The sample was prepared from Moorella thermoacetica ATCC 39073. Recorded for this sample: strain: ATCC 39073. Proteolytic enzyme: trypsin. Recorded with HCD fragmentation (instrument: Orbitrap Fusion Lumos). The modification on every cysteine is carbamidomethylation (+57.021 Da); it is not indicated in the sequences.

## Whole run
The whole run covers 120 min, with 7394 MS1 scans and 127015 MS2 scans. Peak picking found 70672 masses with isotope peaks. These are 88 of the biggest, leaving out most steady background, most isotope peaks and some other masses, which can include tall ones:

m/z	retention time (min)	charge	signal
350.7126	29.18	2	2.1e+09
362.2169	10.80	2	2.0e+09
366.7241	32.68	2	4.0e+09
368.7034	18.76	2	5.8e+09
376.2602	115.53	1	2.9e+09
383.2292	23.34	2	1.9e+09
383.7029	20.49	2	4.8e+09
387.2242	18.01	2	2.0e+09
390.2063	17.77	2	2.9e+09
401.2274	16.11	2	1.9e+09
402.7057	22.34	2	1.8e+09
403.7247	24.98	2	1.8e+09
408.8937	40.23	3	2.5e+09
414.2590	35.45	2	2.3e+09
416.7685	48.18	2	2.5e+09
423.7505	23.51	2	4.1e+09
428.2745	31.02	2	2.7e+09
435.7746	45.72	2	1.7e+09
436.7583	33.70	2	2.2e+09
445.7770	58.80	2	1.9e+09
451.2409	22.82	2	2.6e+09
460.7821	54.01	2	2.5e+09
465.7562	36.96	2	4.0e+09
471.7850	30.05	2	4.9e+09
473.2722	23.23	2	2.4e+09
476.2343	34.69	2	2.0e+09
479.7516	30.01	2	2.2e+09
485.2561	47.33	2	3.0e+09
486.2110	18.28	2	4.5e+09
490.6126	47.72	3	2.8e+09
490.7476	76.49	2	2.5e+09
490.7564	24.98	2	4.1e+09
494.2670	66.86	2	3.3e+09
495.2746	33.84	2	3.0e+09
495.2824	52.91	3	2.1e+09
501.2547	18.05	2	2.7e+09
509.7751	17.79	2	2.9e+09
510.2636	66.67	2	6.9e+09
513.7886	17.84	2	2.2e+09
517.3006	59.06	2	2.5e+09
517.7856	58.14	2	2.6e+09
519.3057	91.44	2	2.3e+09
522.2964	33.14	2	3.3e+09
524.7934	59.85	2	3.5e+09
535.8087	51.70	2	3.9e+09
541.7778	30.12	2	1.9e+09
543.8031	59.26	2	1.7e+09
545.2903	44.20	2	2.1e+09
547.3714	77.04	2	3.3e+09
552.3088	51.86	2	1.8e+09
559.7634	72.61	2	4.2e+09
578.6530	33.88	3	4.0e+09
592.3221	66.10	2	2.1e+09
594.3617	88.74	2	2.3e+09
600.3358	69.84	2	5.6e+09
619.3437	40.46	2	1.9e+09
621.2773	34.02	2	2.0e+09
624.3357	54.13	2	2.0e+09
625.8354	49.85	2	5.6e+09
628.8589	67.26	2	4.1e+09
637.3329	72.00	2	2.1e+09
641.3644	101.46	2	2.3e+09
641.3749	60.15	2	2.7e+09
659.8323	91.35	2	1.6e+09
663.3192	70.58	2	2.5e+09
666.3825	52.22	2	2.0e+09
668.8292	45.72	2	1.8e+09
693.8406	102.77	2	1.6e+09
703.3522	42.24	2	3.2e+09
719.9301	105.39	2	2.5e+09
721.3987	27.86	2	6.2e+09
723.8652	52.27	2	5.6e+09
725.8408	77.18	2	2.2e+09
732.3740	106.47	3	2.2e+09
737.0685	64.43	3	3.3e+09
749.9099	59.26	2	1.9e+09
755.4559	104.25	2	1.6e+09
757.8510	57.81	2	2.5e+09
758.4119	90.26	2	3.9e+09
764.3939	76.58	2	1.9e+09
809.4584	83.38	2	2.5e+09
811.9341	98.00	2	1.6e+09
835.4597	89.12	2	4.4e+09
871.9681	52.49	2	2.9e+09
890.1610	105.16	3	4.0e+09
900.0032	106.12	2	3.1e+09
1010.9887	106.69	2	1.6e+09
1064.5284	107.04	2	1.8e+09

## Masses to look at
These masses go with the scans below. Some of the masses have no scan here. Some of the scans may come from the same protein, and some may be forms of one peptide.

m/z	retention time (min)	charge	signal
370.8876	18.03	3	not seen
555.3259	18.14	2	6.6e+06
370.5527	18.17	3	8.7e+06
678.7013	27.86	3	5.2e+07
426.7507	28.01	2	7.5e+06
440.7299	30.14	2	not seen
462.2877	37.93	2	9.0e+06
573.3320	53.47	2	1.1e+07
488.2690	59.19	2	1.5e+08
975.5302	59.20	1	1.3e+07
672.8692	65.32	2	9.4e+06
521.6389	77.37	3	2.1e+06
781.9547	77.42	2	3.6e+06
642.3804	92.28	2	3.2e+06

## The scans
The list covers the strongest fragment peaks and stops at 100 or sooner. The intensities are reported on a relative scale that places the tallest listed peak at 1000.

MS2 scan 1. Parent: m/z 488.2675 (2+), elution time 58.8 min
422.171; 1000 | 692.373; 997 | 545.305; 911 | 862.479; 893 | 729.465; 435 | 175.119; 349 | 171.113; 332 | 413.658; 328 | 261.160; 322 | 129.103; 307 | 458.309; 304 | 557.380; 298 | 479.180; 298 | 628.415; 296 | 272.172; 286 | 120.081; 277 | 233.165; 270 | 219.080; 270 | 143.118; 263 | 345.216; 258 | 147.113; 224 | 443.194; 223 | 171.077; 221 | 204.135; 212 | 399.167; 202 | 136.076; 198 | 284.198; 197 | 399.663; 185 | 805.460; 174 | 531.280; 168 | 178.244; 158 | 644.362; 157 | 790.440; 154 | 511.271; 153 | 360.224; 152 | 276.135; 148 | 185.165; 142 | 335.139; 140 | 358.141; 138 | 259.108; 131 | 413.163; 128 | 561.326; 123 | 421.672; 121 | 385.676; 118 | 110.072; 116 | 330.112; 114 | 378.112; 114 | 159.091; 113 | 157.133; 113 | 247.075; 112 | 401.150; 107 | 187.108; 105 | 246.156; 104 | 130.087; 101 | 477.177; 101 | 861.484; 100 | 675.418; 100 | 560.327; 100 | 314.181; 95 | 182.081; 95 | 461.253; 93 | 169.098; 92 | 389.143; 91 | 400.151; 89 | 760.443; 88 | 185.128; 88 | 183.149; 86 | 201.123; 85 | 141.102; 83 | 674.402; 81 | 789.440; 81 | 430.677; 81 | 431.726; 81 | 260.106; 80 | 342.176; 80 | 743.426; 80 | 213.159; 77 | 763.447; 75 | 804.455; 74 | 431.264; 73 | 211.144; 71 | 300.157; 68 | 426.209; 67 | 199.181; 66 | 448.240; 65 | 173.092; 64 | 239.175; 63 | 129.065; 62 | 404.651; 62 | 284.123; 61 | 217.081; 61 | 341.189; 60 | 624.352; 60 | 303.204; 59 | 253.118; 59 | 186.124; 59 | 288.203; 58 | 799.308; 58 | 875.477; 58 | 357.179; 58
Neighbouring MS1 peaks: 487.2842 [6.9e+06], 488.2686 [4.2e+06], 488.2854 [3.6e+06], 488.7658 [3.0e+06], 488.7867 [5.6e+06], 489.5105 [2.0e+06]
Possible peptides:
- DMTAVLVAR 0.90
Protein: Molybdopterin dehydrogenase, FAD-binding protein (Moth_1956, Q2RH35)
Interpreted peaks: 175.119 = y(1) +R | 246.156 = y(2) +A | 458.309 = y(4) +LV | 557.380 = y(5) +V | 628.415 = y(6) +A | 729.465 = y(7) +T | 247.075 = b(2) +DM | 330.112 = b(3)-H2O | 401.150 = b(4)-H2O | 219.080 = a(2)

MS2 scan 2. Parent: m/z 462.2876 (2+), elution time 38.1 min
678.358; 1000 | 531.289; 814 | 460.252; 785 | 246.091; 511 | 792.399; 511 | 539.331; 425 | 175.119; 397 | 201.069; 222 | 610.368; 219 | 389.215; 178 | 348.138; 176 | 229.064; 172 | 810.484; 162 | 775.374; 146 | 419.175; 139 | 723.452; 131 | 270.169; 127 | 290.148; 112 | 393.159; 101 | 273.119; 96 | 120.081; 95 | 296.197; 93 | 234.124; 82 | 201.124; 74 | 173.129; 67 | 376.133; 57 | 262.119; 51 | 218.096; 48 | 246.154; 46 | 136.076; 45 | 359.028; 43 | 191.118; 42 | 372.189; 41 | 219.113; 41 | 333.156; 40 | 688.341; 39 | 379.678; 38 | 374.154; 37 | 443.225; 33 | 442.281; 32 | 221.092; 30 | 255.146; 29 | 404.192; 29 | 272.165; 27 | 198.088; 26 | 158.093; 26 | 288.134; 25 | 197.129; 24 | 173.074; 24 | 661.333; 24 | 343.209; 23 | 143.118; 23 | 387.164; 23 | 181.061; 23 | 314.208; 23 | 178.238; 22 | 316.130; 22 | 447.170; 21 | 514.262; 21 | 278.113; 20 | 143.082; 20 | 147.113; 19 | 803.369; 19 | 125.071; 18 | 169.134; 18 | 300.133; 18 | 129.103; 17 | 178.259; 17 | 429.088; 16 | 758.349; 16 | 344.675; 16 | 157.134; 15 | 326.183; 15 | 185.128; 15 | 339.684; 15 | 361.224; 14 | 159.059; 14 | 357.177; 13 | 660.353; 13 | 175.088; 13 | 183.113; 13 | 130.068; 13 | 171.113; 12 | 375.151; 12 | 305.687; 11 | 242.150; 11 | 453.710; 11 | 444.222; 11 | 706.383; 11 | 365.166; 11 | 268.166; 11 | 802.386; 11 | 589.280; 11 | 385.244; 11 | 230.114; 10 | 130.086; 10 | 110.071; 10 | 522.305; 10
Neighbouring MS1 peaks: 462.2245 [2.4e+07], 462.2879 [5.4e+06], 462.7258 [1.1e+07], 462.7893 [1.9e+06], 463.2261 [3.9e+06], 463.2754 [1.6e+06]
Possible peptides:
- ISIAPVAPR 0.99
Protein: Molybdopterin dehydrogenase, FAD-binding protein (Moth_1956, Q2RH35)
Interpreted peaks: 175.119 = y(1) +R | 343.209 = y(3) +AP | 442.281 = y(4) +V | 539.331 = y(5) +P | 270.169 = y(5)²⁺ | 610.368 = y(6) +A | 305.687 = y(6)²⁺ | 723.452 = y(7) +I | 810.484 = y(8) +S | 201.124 = b(2) +IS | 314.208 = b(3) +I | 385.244 = b(4) +A | 158.093 = y(1)-NH3 | 255.146 = y(2)-NH3 | 326.183 = y(3)-NH3 | 522.305 = y(5)-NH3 | 183.113 = b(2)-H2O | 296.197 = b(3)-H2O | 173.129 = a(2) | 268.166 = int(APV)

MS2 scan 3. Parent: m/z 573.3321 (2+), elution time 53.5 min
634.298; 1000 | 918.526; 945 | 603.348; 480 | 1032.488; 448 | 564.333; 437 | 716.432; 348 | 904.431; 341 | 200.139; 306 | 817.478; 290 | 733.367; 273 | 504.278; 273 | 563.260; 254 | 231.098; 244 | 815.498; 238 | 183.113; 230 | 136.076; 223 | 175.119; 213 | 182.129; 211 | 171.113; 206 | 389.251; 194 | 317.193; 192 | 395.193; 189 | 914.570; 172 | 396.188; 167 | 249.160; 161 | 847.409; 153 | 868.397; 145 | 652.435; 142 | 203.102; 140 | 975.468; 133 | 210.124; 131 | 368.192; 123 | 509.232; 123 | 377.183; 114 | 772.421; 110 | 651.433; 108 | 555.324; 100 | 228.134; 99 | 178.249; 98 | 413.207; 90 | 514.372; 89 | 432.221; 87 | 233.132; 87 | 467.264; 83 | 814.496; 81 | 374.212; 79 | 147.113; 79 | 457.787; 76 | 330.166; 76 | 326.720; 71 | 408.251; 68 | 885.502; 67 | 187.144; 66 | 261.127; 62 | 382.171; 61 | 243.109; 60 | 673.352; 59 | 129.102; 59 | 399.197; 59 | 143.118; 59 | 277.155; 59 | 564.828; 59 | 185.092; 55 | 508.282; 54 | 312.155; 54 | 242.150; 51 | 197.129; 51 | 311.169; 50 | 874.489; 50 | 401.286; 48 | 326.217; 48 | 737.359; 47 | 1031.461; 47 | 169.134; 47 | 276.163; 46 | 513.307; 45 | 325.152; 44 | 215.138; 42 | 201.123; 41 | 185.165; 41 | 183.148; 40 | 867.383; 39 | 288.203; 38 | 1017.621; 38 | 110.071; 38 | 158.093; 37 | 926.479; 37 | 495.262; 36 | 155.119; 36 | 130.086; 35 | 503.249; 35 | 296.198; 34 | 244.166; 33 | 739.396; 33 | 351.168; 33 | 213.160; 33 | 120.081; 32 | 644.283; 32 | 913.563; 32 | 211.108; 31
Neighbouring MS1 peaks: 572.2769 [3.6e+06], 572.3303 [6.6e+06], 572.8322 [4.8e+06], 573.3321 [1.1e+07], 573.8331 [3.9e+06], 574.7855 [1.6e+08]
Possible peptides:
- QVTTLVDITR 0.99
Protein: Molybdopterin dehydrogenase, FAD-binding protein (Moth_1956, Q2RH35)
Interpreted peaks: 175.119 = y(1) +R | 276.163 = y(2) +T | 389.251 = y(3) +I | 504.278 = y(4) +D | 603.348 = y(5) +V | 716.432 = y(6) +L | 817.478 = y(7) +T | 918.526 = y(8) +T | 228.134 = b(2) +QV | 158.093 = y(1)-NH3 | 210.124 = b(2)-H2O | 211.108 = b(2)-NH3 | 311.169 = b(3)-H2O | 312.155 = b(3)-NH3 | 413.207 = b(4)-NH3 | 739.396 = b(7)-H2O | 200.139 = a(2) | 330.166 = int(DIT)

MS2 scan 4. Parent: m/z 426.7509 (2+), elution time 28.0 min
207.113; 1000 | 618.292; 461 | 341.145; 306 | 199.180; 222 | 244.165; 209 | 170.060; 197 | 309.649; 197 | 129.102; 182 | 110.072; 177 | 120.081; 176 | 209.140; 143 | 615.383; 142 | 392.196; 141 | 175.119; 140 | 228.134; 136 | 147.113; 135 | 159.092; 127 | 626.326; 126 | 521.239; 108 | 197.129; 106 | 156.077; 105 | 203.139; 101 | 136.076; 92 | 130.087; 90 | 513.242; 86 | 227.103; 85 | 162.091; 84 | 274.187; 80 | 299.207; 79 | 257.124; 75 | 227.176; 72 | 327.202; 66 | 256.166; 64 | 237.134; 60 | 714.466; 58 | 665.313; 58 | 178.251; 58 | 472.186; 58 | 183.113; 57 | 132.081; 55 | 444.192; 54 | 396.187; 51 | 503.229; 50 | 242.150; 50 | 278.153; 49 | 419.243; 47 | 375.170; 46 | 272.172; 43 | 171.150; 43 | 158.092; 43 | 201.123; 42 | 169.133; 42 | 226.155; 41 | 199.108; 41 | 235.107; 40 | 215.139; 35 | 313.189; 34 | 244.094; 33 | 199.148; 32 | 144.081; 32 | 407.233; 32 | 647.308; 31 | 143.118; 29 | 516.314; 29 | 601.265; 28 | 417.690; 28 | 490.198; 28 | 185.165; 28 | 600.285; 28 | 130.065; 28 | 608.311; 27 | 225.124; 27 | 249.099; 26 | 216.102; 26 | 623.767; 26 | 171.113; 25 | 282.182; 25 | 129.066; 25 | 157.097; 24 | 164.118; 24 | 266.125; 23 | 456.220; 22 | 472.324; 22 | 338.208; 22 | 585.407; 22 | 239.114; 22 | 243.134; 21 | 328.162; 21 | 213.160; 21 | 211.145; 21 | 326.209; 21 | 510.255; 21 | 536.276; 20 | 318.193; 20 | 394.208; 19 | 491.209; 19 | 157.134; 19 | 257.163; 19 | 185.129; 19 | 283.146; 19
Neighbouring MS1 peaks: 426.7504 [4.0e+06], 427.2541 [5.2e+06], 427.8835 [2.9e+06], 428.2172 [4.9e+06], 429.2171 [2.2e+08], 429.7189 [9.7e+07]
Possible peptides:
- IILGGAATH 0.80
- something else 0.20
Protein: Molybdopterin dehydrogenase, FAD-binding protein (Moth_1956, Q2RH35), if the peptide is right
Interpreted peaks: 156.077 = y(1) +H | 257.124 = y(2) +T | 328.162 = y(3) +A | 456.220 = y(5) +GA | 513.242 = y(6) +G | 626.326 = y(7) +L | 227.176 = b(2) +II | 239.114 = y(2)-H2O | 608.311 = y(7)-H2O | 199.180 = a(2) | 110.072 = imm. H

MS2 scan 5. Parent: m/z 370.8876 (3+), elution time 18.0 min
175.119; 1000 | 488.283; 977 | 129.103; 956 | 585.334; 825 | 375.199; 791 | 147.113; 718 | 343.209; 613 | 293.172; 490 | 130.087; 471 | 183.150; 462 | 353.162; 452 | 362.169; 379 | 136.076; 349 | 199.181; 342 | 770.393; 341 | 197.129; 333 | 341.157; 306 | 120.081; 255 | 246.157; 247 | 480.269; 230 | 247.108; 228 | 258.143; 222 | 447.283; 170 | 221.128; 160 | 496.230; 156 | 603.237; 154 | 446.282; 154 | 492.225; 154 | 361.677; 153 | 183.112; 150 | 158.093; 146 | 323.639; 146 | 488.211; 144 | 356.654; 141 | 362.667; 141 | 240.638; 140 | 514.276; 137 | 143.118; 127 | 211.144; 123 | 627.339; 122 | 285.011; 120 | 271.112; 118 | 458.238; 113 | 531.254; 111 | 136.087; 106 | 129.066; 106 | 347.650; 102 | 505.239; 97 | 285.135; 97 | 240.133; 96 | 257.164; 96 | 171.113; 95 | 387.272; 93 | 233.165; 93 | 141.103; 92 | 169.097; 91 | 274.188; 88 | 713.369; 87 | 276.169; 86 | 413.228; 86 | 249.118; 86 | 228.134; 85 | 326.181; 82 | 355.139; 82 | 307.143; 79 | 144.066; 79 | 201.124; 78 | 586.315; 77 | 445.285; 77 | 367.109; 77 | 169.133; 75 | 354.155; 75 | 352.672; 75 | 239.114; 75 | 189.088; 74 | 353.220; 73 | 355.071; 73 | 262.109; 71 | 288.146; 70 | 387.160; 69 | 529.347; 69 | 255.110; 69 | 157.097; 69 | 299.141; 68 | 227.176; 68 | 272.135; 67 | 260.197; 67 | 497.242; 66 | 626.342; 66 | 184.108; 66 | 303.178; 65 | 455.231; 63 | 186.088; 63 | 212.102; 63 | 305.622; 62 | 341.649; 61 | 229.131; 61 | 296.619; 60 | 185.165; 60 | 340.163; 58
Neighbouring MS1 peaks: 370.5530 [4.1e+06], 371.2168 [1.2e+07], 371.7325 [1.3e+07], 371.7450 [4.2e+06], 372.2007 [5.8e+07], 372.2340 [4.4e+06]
Possible peptides:
- IILGGAATHTR with an M+1 precursor 0.85
- something else 0.15
Protein: Molybdopterin dehydrogenase, FAD-binding protein (Moth_1956, Q2RH35)
Interpreted peaks: 175.119 = y(1) +R | 276.169 = y(2) +T | 413.228 = y(3) +H | 514.276 = y(4) +T | 713.369 = y(7) +GAA | 770.393 = y(8) +G | 227.176 = b(2) +II | 158.093 = y(1)-NH3 | 497.242 = y(4)-NH3 | 199.181 = a(2)

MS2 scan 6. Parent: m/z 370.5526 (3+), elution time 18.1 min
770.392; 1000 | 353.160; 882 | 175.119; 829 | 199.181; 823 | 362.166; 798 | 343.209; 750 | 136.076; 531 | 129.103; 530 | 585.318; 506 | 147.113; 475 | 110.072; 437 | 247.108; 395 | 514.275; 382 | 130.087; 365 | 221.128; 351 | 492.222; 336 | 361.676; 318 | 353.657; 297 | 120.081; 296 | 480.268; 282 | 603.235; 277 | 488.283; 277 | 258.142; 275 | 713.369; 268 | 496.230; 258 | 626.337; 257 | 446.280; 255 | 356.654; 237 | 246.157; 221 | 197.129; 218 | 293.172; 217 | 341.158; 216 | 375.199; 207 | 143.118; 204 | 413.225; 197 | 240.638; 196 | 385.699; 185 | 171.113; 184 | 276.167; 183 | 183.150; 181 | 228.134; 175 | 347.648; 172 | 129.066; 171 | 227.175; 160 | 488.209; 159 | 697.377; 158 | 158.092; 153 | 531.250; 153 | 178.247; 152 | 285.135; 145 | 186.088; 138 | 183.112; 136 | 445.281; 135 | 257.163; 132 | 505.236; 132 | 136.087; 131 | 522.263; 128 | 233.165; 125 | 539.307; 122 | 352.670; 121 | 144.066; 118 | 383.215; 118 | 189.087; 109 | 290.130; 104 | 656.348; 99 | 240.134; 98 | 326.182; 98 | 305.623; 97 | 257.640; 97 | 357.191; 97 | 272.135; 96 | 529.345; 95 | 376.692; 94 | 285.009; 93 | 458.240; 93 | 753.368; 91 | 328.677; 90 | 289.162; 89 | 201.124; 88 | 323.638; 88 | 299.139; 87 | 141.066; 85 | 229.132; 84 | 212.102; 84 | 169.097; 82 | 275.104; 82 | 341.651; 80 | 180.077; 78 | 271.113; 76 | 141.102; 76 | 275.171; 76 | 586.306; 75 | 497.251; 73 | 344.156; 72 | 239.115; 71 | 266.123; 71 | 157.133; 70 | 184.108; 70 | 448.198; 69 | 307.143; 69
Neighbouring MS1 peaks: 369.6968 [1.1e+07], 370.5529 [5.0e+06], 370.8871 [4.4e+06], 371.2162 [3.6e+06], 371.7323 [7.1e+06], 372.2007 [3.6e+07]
Possible peptides:
- IILGGAATHTR 0.99
Protein: Molybdopterin dehydrogenase, FAD-binding protein (Moth_1956, Q2RH35)
Interpreted peaks: 175.119 = y(1) +R | 276.167 = y(2) +T | 413.225 = y(3) +H | 514.275 = y(4) +T | 257.640 = y(4)²⁺ | 656.348 = y(6) +AA | 328.677 = y(6)²⁺ | 713.369 = y(7) +G | 357.191 = y(7)²⁺ | 770.392 = y(8) +G | 385.699 = y(8)²⁺ | 227.175 = b(2) +II | 158.092 = y(1)-NH3 | 497.251 = y(4)-NH3 | 753.368 = y(8)-NH3 | 376.692 = y(8)-H2O²⁺ | 199.181 = a(2) | 186.088 = int(GGA) | 228.134 = int(LGG) | 110.072 = imm. H

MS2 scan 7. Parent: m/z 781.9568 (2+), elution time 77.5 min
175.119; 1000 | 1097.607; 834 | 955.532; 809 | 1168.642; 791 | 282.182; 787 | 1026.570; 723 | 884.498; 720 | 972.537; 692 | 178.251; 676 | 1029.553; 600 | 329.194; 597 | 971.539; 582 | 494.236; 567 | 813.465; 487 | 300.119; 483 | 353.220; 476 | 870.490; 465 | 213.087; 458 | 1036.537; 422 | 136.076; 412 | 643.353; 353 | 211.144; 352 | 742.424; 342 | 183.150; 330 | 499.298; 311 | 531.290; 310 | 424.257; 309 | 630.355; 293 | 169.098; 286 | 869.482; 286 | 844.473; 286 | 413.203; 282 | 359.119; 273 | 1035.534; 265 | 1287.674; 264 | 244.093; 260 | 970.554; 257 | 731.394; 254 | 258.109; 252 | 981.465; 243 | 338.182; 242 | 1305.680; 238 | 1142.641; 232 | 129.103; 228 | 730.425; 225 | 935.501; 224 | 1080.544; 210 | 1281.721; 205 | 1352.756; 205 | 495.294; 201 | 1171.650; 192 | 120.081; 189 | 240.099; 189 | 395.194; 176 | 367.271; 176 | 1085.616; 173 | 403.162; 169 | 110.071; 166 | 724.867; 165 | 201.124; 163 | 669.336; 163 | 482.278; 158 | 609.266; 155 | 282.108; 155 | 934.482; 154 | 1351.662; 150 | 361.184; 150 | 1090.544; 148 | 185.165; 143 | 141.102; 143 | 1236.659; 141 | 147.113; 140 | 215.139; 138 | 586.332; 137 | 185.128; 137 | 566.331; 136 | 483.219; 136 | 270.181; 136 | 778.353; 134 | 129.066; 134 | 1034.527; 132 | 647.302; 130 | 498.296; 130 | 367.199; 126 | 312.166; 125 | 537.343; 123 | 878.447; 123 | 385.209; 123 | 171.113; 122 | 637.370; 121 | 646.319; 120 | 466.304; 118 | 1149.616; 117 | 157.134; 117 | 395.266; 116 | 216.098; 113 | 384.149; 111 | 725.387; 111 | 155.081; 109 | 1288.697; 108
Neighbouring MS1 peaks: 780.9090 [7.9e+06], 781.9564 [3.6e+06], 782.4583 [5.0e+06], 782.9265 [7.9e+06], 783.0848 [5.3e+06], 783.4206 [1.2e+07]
Possible peptides:
- LPALAAAAAAVGSPQVR 0.99
Protein: Molybdopterin dehydrogenase, FAD-binding protein (Moth_1956, Q2RH35)
Interpreted peaks: 175.119 = y(1) +R | 499.298 = y(4) +PQV | 586.332 = y(5) +S | 643.353 = y(6) +G | 742.424 = y(7) +V | 813.465 = y(8) +A | 884.498 = y(9) +A | 955.532 = y(10) +A | 1026.570 = y(11) +A | 1097.607 = y(12) +A | 1168.642 = y(13) +A | 1281.721 = y(14) +L | 1352.756 = y(15) +A | 211.144 = b(2) +LP | 282.182 = b(3) +A | 395.266 = b(4) +L | 466.304 = b(5) +A | 537.343 = b(6) +A | 482.278 = y(4)-NH3 | 725.387 = y(7)-NH3 | 183.150 = a(2) | 367.271 = a(4) | 353.220 = int(PALA) | 424.257 = int(PALAA) | 495.294 = int(PALAAA)
Further peaks fit a co-eluting peptide: LPDSLTGM(+15.99)VVGLADR, charge 2, m/z 780.41; its peaks: 361.184 = y(3) | 413.203 = b(4) | 531.290 = y(5) | 630.355 = y(6) | 1034.527 = y(10)

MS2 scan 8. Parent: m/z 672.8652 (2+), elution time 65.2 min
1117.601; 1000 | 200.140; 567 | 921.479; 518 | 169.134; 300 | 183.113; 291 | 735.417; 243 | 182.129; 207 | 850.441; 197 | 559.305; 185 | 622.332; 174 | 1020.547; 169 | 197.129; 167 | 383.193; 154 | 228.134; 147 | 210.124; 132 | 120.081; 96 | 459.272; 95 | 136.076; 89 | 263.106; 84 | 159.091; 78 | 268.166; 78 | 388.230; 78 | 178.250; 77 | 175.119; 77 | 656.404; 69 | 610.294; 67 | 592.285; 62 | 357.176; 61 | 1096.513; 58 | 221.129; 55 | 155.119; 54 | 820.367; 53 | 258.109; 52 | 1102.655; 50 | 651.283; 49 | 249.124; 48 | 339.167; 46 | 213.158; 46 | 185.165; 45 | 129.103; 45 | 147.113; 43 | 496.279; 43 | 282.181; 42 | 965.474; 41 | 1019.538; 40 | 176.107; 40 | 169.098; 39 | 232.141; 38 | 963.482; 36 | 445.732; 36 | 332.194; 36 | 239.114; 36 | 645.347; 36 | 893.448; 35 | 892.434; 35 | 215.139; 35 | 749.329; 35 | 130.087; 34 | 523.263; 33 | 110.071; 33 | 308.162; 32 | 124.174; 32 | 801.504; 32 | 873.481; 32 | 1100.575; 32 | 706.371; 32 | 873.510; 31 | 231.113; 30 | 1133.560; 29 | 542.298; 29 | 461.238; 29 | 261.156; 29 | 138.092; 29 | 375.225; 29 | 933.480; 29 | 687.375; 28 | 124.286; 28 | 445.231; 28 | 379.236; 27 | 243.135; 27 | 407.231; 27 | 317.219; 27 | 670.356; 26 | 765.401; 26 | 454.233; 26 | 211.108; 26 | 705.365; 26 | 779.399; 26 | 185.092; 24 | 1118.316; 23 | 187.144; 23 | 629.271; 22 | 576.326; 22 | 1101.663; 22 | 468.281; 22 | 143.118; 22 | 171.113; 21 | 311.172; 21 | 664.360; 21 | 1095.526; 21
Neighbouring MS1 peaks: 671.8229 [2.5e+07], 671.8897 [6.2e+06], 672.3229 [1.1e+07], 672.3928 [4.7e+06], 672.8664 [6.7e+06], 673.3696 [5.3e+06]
Possible peptides:
- QVPVADLYAGVGR 0.99
Protein: Molybdopterin dehydrogenase, FAD-binding protein (Moth_1956, Q2RH35)
Interpreted peaks: 175.119 = y(1) +R | 232.141 = y(2) +G | 388.230 = y(4) +GV | 459.272 = y(5) +A | 622.332 = y(6) +Y | 735.417 = y(7) +L | 850.441 = y(8) +D | 921.479 = y(9) +A | 461.238 = y(9)²⁺ | 1020.547 = y(10) +V | 1117.601 = y(11) +P | 559.305 = y(11)²⁺ | 228.134 = b(2) +QV | 1100.575 = y(11)-NH3 | 210.124 = b(2)-H2O | 211.108 = b(2)-NH3 | 308.162 = b(3)-NH3 | 407.231 = b(4)-NH3 | 706.371 = b(7)-NH3 | 200.140 = a(2) | 664.360 = p-NH3²⁺ | 143.118 = int(VA-CO) | 169.134 = int(VP-CO) | 171.113 = int(VA) | 197.129 = int(VP) | 268.166 = int(PVA) | 383.193 = int(PVAD) | 496.279 = int(PVADL) | 136.076 = imm. Y

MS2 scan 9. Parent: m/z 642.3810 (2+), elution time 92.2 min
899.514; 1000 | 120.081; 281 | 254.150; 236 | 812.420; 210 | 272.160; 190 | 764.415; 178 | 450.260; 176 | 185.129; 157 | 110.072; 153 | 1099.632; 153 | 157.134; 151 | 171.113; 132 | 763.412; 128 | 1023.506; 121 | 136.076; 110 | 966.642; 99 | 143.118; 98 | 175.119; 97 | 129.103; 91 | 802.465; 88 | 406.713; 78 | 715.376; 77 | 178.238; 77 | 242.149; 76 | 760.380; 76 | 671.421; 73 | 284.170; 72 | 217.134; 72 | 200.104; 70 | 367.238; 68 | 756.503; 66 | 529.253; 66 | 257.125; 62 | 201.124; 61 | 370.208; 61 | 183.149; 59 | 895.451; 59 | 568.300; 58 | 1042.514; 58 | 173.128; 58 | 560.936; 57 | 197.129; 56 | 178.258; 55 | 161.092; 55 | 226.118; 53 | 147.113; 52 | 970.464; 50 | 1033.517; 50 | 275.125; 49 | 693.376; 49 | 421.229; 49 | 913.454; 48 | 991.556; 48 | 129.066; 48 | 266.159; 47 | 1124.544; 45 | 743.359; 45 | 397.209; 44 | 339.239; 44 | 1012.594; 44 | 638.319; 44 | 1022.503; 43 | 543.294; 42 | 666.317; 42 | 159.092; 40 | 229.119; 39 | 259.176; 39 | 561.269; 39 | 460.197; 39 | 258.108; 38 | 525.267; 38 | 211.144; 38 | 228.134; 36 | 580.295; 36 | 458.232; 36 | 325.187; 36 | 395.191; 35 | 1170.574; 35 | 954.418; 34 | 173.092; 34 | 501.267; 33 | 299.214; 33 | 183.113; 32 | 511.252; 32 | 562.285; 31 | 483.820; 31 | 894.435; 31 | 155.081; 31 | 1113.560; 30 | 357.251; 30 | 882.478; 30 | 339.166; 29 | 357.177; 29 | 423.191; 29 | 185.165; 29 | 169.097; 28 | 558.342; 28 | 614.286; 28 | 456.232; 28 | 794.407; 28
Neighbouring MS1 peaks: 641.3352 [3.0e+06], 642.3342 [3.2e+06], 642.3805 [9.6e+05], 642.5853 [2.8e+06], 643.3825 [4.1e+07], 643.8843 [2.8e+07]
Possible peptides:
- ALSLPMLNVAVR 0.95
Protein: Molybdopterin dehydrogenase, FAD-binding protein (Moth_1956, Q2RH35)
Interpreted peaks: 175.119 = y(1) +R | 558.342 = y(5) | 671.421 = y(6) +L | 802.465 = y(7) +M | 899.514 = y(8) +P | 450.260 = y(8)²⁺ | 1012.594 = y(9) +L | 1099.632 = y(10) +S | 185.129 = b(2) +AL | 272.160 = b(3) +S | 882.478 = y(8)-NH3 | 254.150 = b(3)-H2O | 367.238 = b(4)-H2O | 157.134 = a(2)
Further peaks fit a co-eluting peptide: LGAQLGIFSLHEEGPGFPFFHHK, charge 4, m/z 642.08; its peaks: 147.113 = y(1) | 171.113 = b(2) | 242.149 = b(3) | 284.170 = y(2) | 370.208 = b(4) | 421.229 = y(3) | 568.300 = y(4) | 812.420 = y(6) | 1113.560 = y(9)

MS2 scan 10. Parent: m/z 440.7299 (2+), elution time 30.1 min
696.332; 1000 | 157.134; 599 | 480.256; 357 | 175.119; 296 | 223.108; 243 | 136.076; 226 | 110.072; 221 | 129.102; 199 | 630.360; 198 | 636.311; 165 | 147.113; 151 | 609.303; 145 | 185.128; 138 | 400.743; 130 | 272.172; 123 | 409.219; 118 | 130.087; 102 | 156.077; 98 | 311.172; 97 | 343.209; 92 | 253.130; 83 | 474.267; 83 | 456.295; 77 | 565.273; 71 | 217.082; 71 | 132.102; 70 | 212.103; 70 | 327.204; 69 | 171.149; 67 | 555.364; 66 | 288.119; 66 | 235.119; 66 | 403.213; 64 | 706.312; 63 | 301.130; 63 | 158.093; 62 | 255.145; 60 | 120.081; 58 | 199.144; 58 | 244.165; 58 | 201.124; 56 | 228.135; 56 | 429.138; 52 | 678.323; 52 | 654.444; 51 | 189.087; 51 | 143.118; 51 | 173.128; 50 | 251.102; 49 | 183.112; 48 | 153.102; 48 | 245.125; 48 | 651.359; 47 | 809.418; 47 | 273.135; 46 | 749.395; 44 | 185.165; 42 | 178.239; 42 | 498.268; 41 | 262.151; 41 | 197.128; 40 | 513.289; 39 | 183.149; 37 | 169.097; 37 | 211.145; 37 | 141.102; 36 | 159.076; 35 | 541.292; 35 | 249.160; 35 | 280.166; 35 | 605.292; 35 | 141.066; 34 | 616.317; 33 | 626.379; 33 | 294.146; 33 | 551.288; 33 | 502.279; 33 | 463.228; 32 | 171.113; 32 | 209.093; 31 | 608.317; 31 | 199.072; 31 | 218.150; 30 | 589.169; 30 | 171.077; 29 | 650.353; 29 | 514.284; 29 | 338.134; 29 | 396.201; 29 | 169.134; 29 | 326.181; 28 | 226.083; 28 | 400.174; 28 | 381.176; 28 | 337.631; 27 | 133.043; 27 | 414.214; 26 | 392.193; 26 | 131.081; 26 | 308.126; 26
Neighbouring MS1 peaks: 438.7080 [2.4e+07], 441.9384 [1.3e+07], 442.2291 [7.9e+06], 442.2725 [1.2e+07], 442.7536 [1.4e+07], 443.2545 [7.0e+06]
Possible peptides:
- ALSEAFSR 0.99
Protein: Molybdopterin dehydrogenase, FAD-binding protein (Moth_1956, Q2RH35)
Interpreted peaks: 175.119 = y(1) +R | 262.151 = y(2) +S | 409.219 = y(3) +F | 480.256 = y(4) +A | 609.303 = y(5) +E | 696.332 = y(6) +S | 809.418 = y(7) +L | 185.128 = b(2) +AL | 158.093 = y(1)-NH3 | 245.125 = y(2)-NH3 | 392.193 = y(3)-NH3 | 463.228 = y(4)-NH3 | 678.323 = y(6)-H2O | 157.134 = a(2) | 244.165 = a(3) | 288.119 = int(SEA) | 120.081 = imm. F

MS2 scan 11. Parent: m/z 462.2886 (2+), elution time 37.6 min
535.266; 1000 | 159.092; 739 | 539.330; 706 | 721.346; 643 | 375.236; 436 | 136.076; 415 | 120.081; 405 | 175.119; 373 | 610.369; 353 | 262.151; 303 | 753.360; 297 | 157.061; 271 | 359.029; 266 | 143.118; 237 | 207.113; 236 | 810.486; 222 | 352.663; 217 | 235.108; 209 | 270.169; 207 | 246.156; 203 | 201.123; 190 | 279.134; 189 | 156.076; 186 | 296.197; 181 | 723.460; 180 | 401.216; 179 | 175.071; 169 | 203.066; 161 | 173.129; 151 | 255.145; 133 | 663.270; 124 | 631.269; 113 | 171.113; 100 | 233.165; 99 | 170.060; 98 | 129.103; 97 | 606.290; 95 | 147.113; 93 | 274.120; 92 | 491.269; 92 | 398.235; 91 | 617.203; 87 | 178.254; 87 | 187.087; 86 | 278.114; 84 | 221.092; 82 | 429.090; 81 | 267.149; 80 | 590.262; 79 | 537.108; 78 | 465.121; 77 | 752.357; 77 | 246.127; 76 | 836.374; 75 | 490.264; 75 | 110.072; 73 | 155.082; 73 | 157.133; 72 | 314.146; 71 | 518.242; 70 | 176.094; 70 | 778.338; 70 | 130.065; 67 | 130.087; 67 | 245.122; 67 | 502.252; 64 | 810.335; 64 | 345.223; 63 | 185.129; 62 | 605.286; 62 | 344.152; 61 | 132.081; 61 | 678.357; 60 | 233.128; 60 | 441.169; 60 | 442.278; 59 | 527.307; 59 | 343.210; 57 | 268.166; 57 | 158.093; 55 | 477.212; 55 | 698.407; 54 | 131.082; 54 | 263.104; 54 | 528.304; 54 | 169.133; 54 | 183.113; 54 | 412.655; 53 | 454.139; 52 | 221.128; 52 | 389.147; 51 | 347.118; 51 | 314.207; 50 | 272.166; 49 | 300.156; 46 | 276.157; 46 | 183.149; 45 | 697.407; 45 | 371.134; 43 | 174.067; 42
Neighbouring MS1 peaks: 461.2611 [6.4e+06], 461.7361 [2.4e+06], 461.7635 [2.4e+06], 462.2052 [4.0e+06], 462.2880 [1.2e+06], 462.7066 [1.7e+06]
The same precursor as scan 2 and at about the same time. Recurring here: scan 2's y(1), y(3), y(4), y(5), y(5)²⁺, y(6), y(7) and y(8).
Possible peptides:
- ISIAPVAPR 0.99
Protein: Molybdopterin dehydrogenase, FAD-binding protein (Moth_1956, Q2RH35)
Interpreted peaks: 175.119 = y(1) +R | 343.210 = y(3) +AP | 442.278 = y(4) +V | 539.330 = y(5) +P | 270.169 = y(5)²⁺ | 610.369 = y(6) +A | 723.460 = y(7) +I | 810.486 = y(8) +S | 201.123 = b(2) +IS | 314.207 = b(3) +I | 158.093 = y(1)-NH3 | 255.145 = y(2)-NH3 | 183.113 = b(2)-H2O | 296.197 = b(3)-H2O | 173.129 = a(2) | 268.166 = int(APV)

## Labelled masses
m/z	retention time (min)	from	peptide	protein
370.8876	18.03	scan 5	IILGGAATHTR with an M+1 precursor	Molybdopterin dehydrogenase, FAD-binding protein (Q2RH35)
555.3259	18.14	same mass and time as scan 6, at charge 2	IILGGAATHTR	Molybdopterin dehydrogenase, FAD-binding protein (Q2RH35)
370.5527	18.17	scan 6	IILGGAATHTR	Molybdopterin dehydrogenase, FAD-binding protein (Q2RH35)
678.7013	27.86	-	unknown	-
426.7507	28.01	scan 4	IILGGAATH (uncertain)	Molybdopterin dehydrogenase, FAD-binding protein (Q2RH35), if the peptide is right
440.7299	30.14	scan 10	ALSEAFSR	Molybdopterin dehydrogenase, FAD-binding protein (Q2RH35)
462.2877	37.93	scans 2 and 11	ISIAPVAPR	Molybdopterin dehydrogenase, FAD-binding protein (Q2RH35)
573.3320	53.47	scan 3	QVTTLVDITR	Molybdopterin dehydrogenase, FAD-binding protein (Q2RH35)
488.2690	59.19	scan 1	DMTAVLVAR	Molybdopterin dehydrogenase, FAD-binding protein (Q2RH35)
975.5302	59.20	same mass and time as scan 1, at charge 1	DMTAVLVAR	Molybdopterin dehydrogenase, FAD-binding protein (Q2RH35)
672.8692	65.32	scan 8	QVPVADLYAGVGR	Molybdopterin dehydrogenase, FAD-binding protein (Q2RH35)
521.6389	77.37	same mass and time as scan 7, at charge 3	LPALAAAAAAVGSPQVR	Molybdopterin dehydrogenase, FAD-binding protein (Q2RH35)
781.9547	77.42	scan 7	LPALAAAAAAVGSPQVR	Molybdopterin dehydrogenase, FAD-binding protein (Q2RH35)
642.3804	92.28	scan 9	ALSLPMLNVAVR	Molybdopterin dehydrogenase, FAD-binding protein (Q2RH35)

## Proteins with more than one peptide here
- Scans 1, 2, 3, 5, 6, 7, 8, 9, 10 and 11: 8 peptides of Molybdopterin dehydrogenase, FAD-binding protein (Moth_1956, Q2RH35). These scans cover residues 43-52, 66-76, 87-103, 142-154, 188-199, 212-220 and 268-284 of its 295 residues. Scan 4 may belong here too.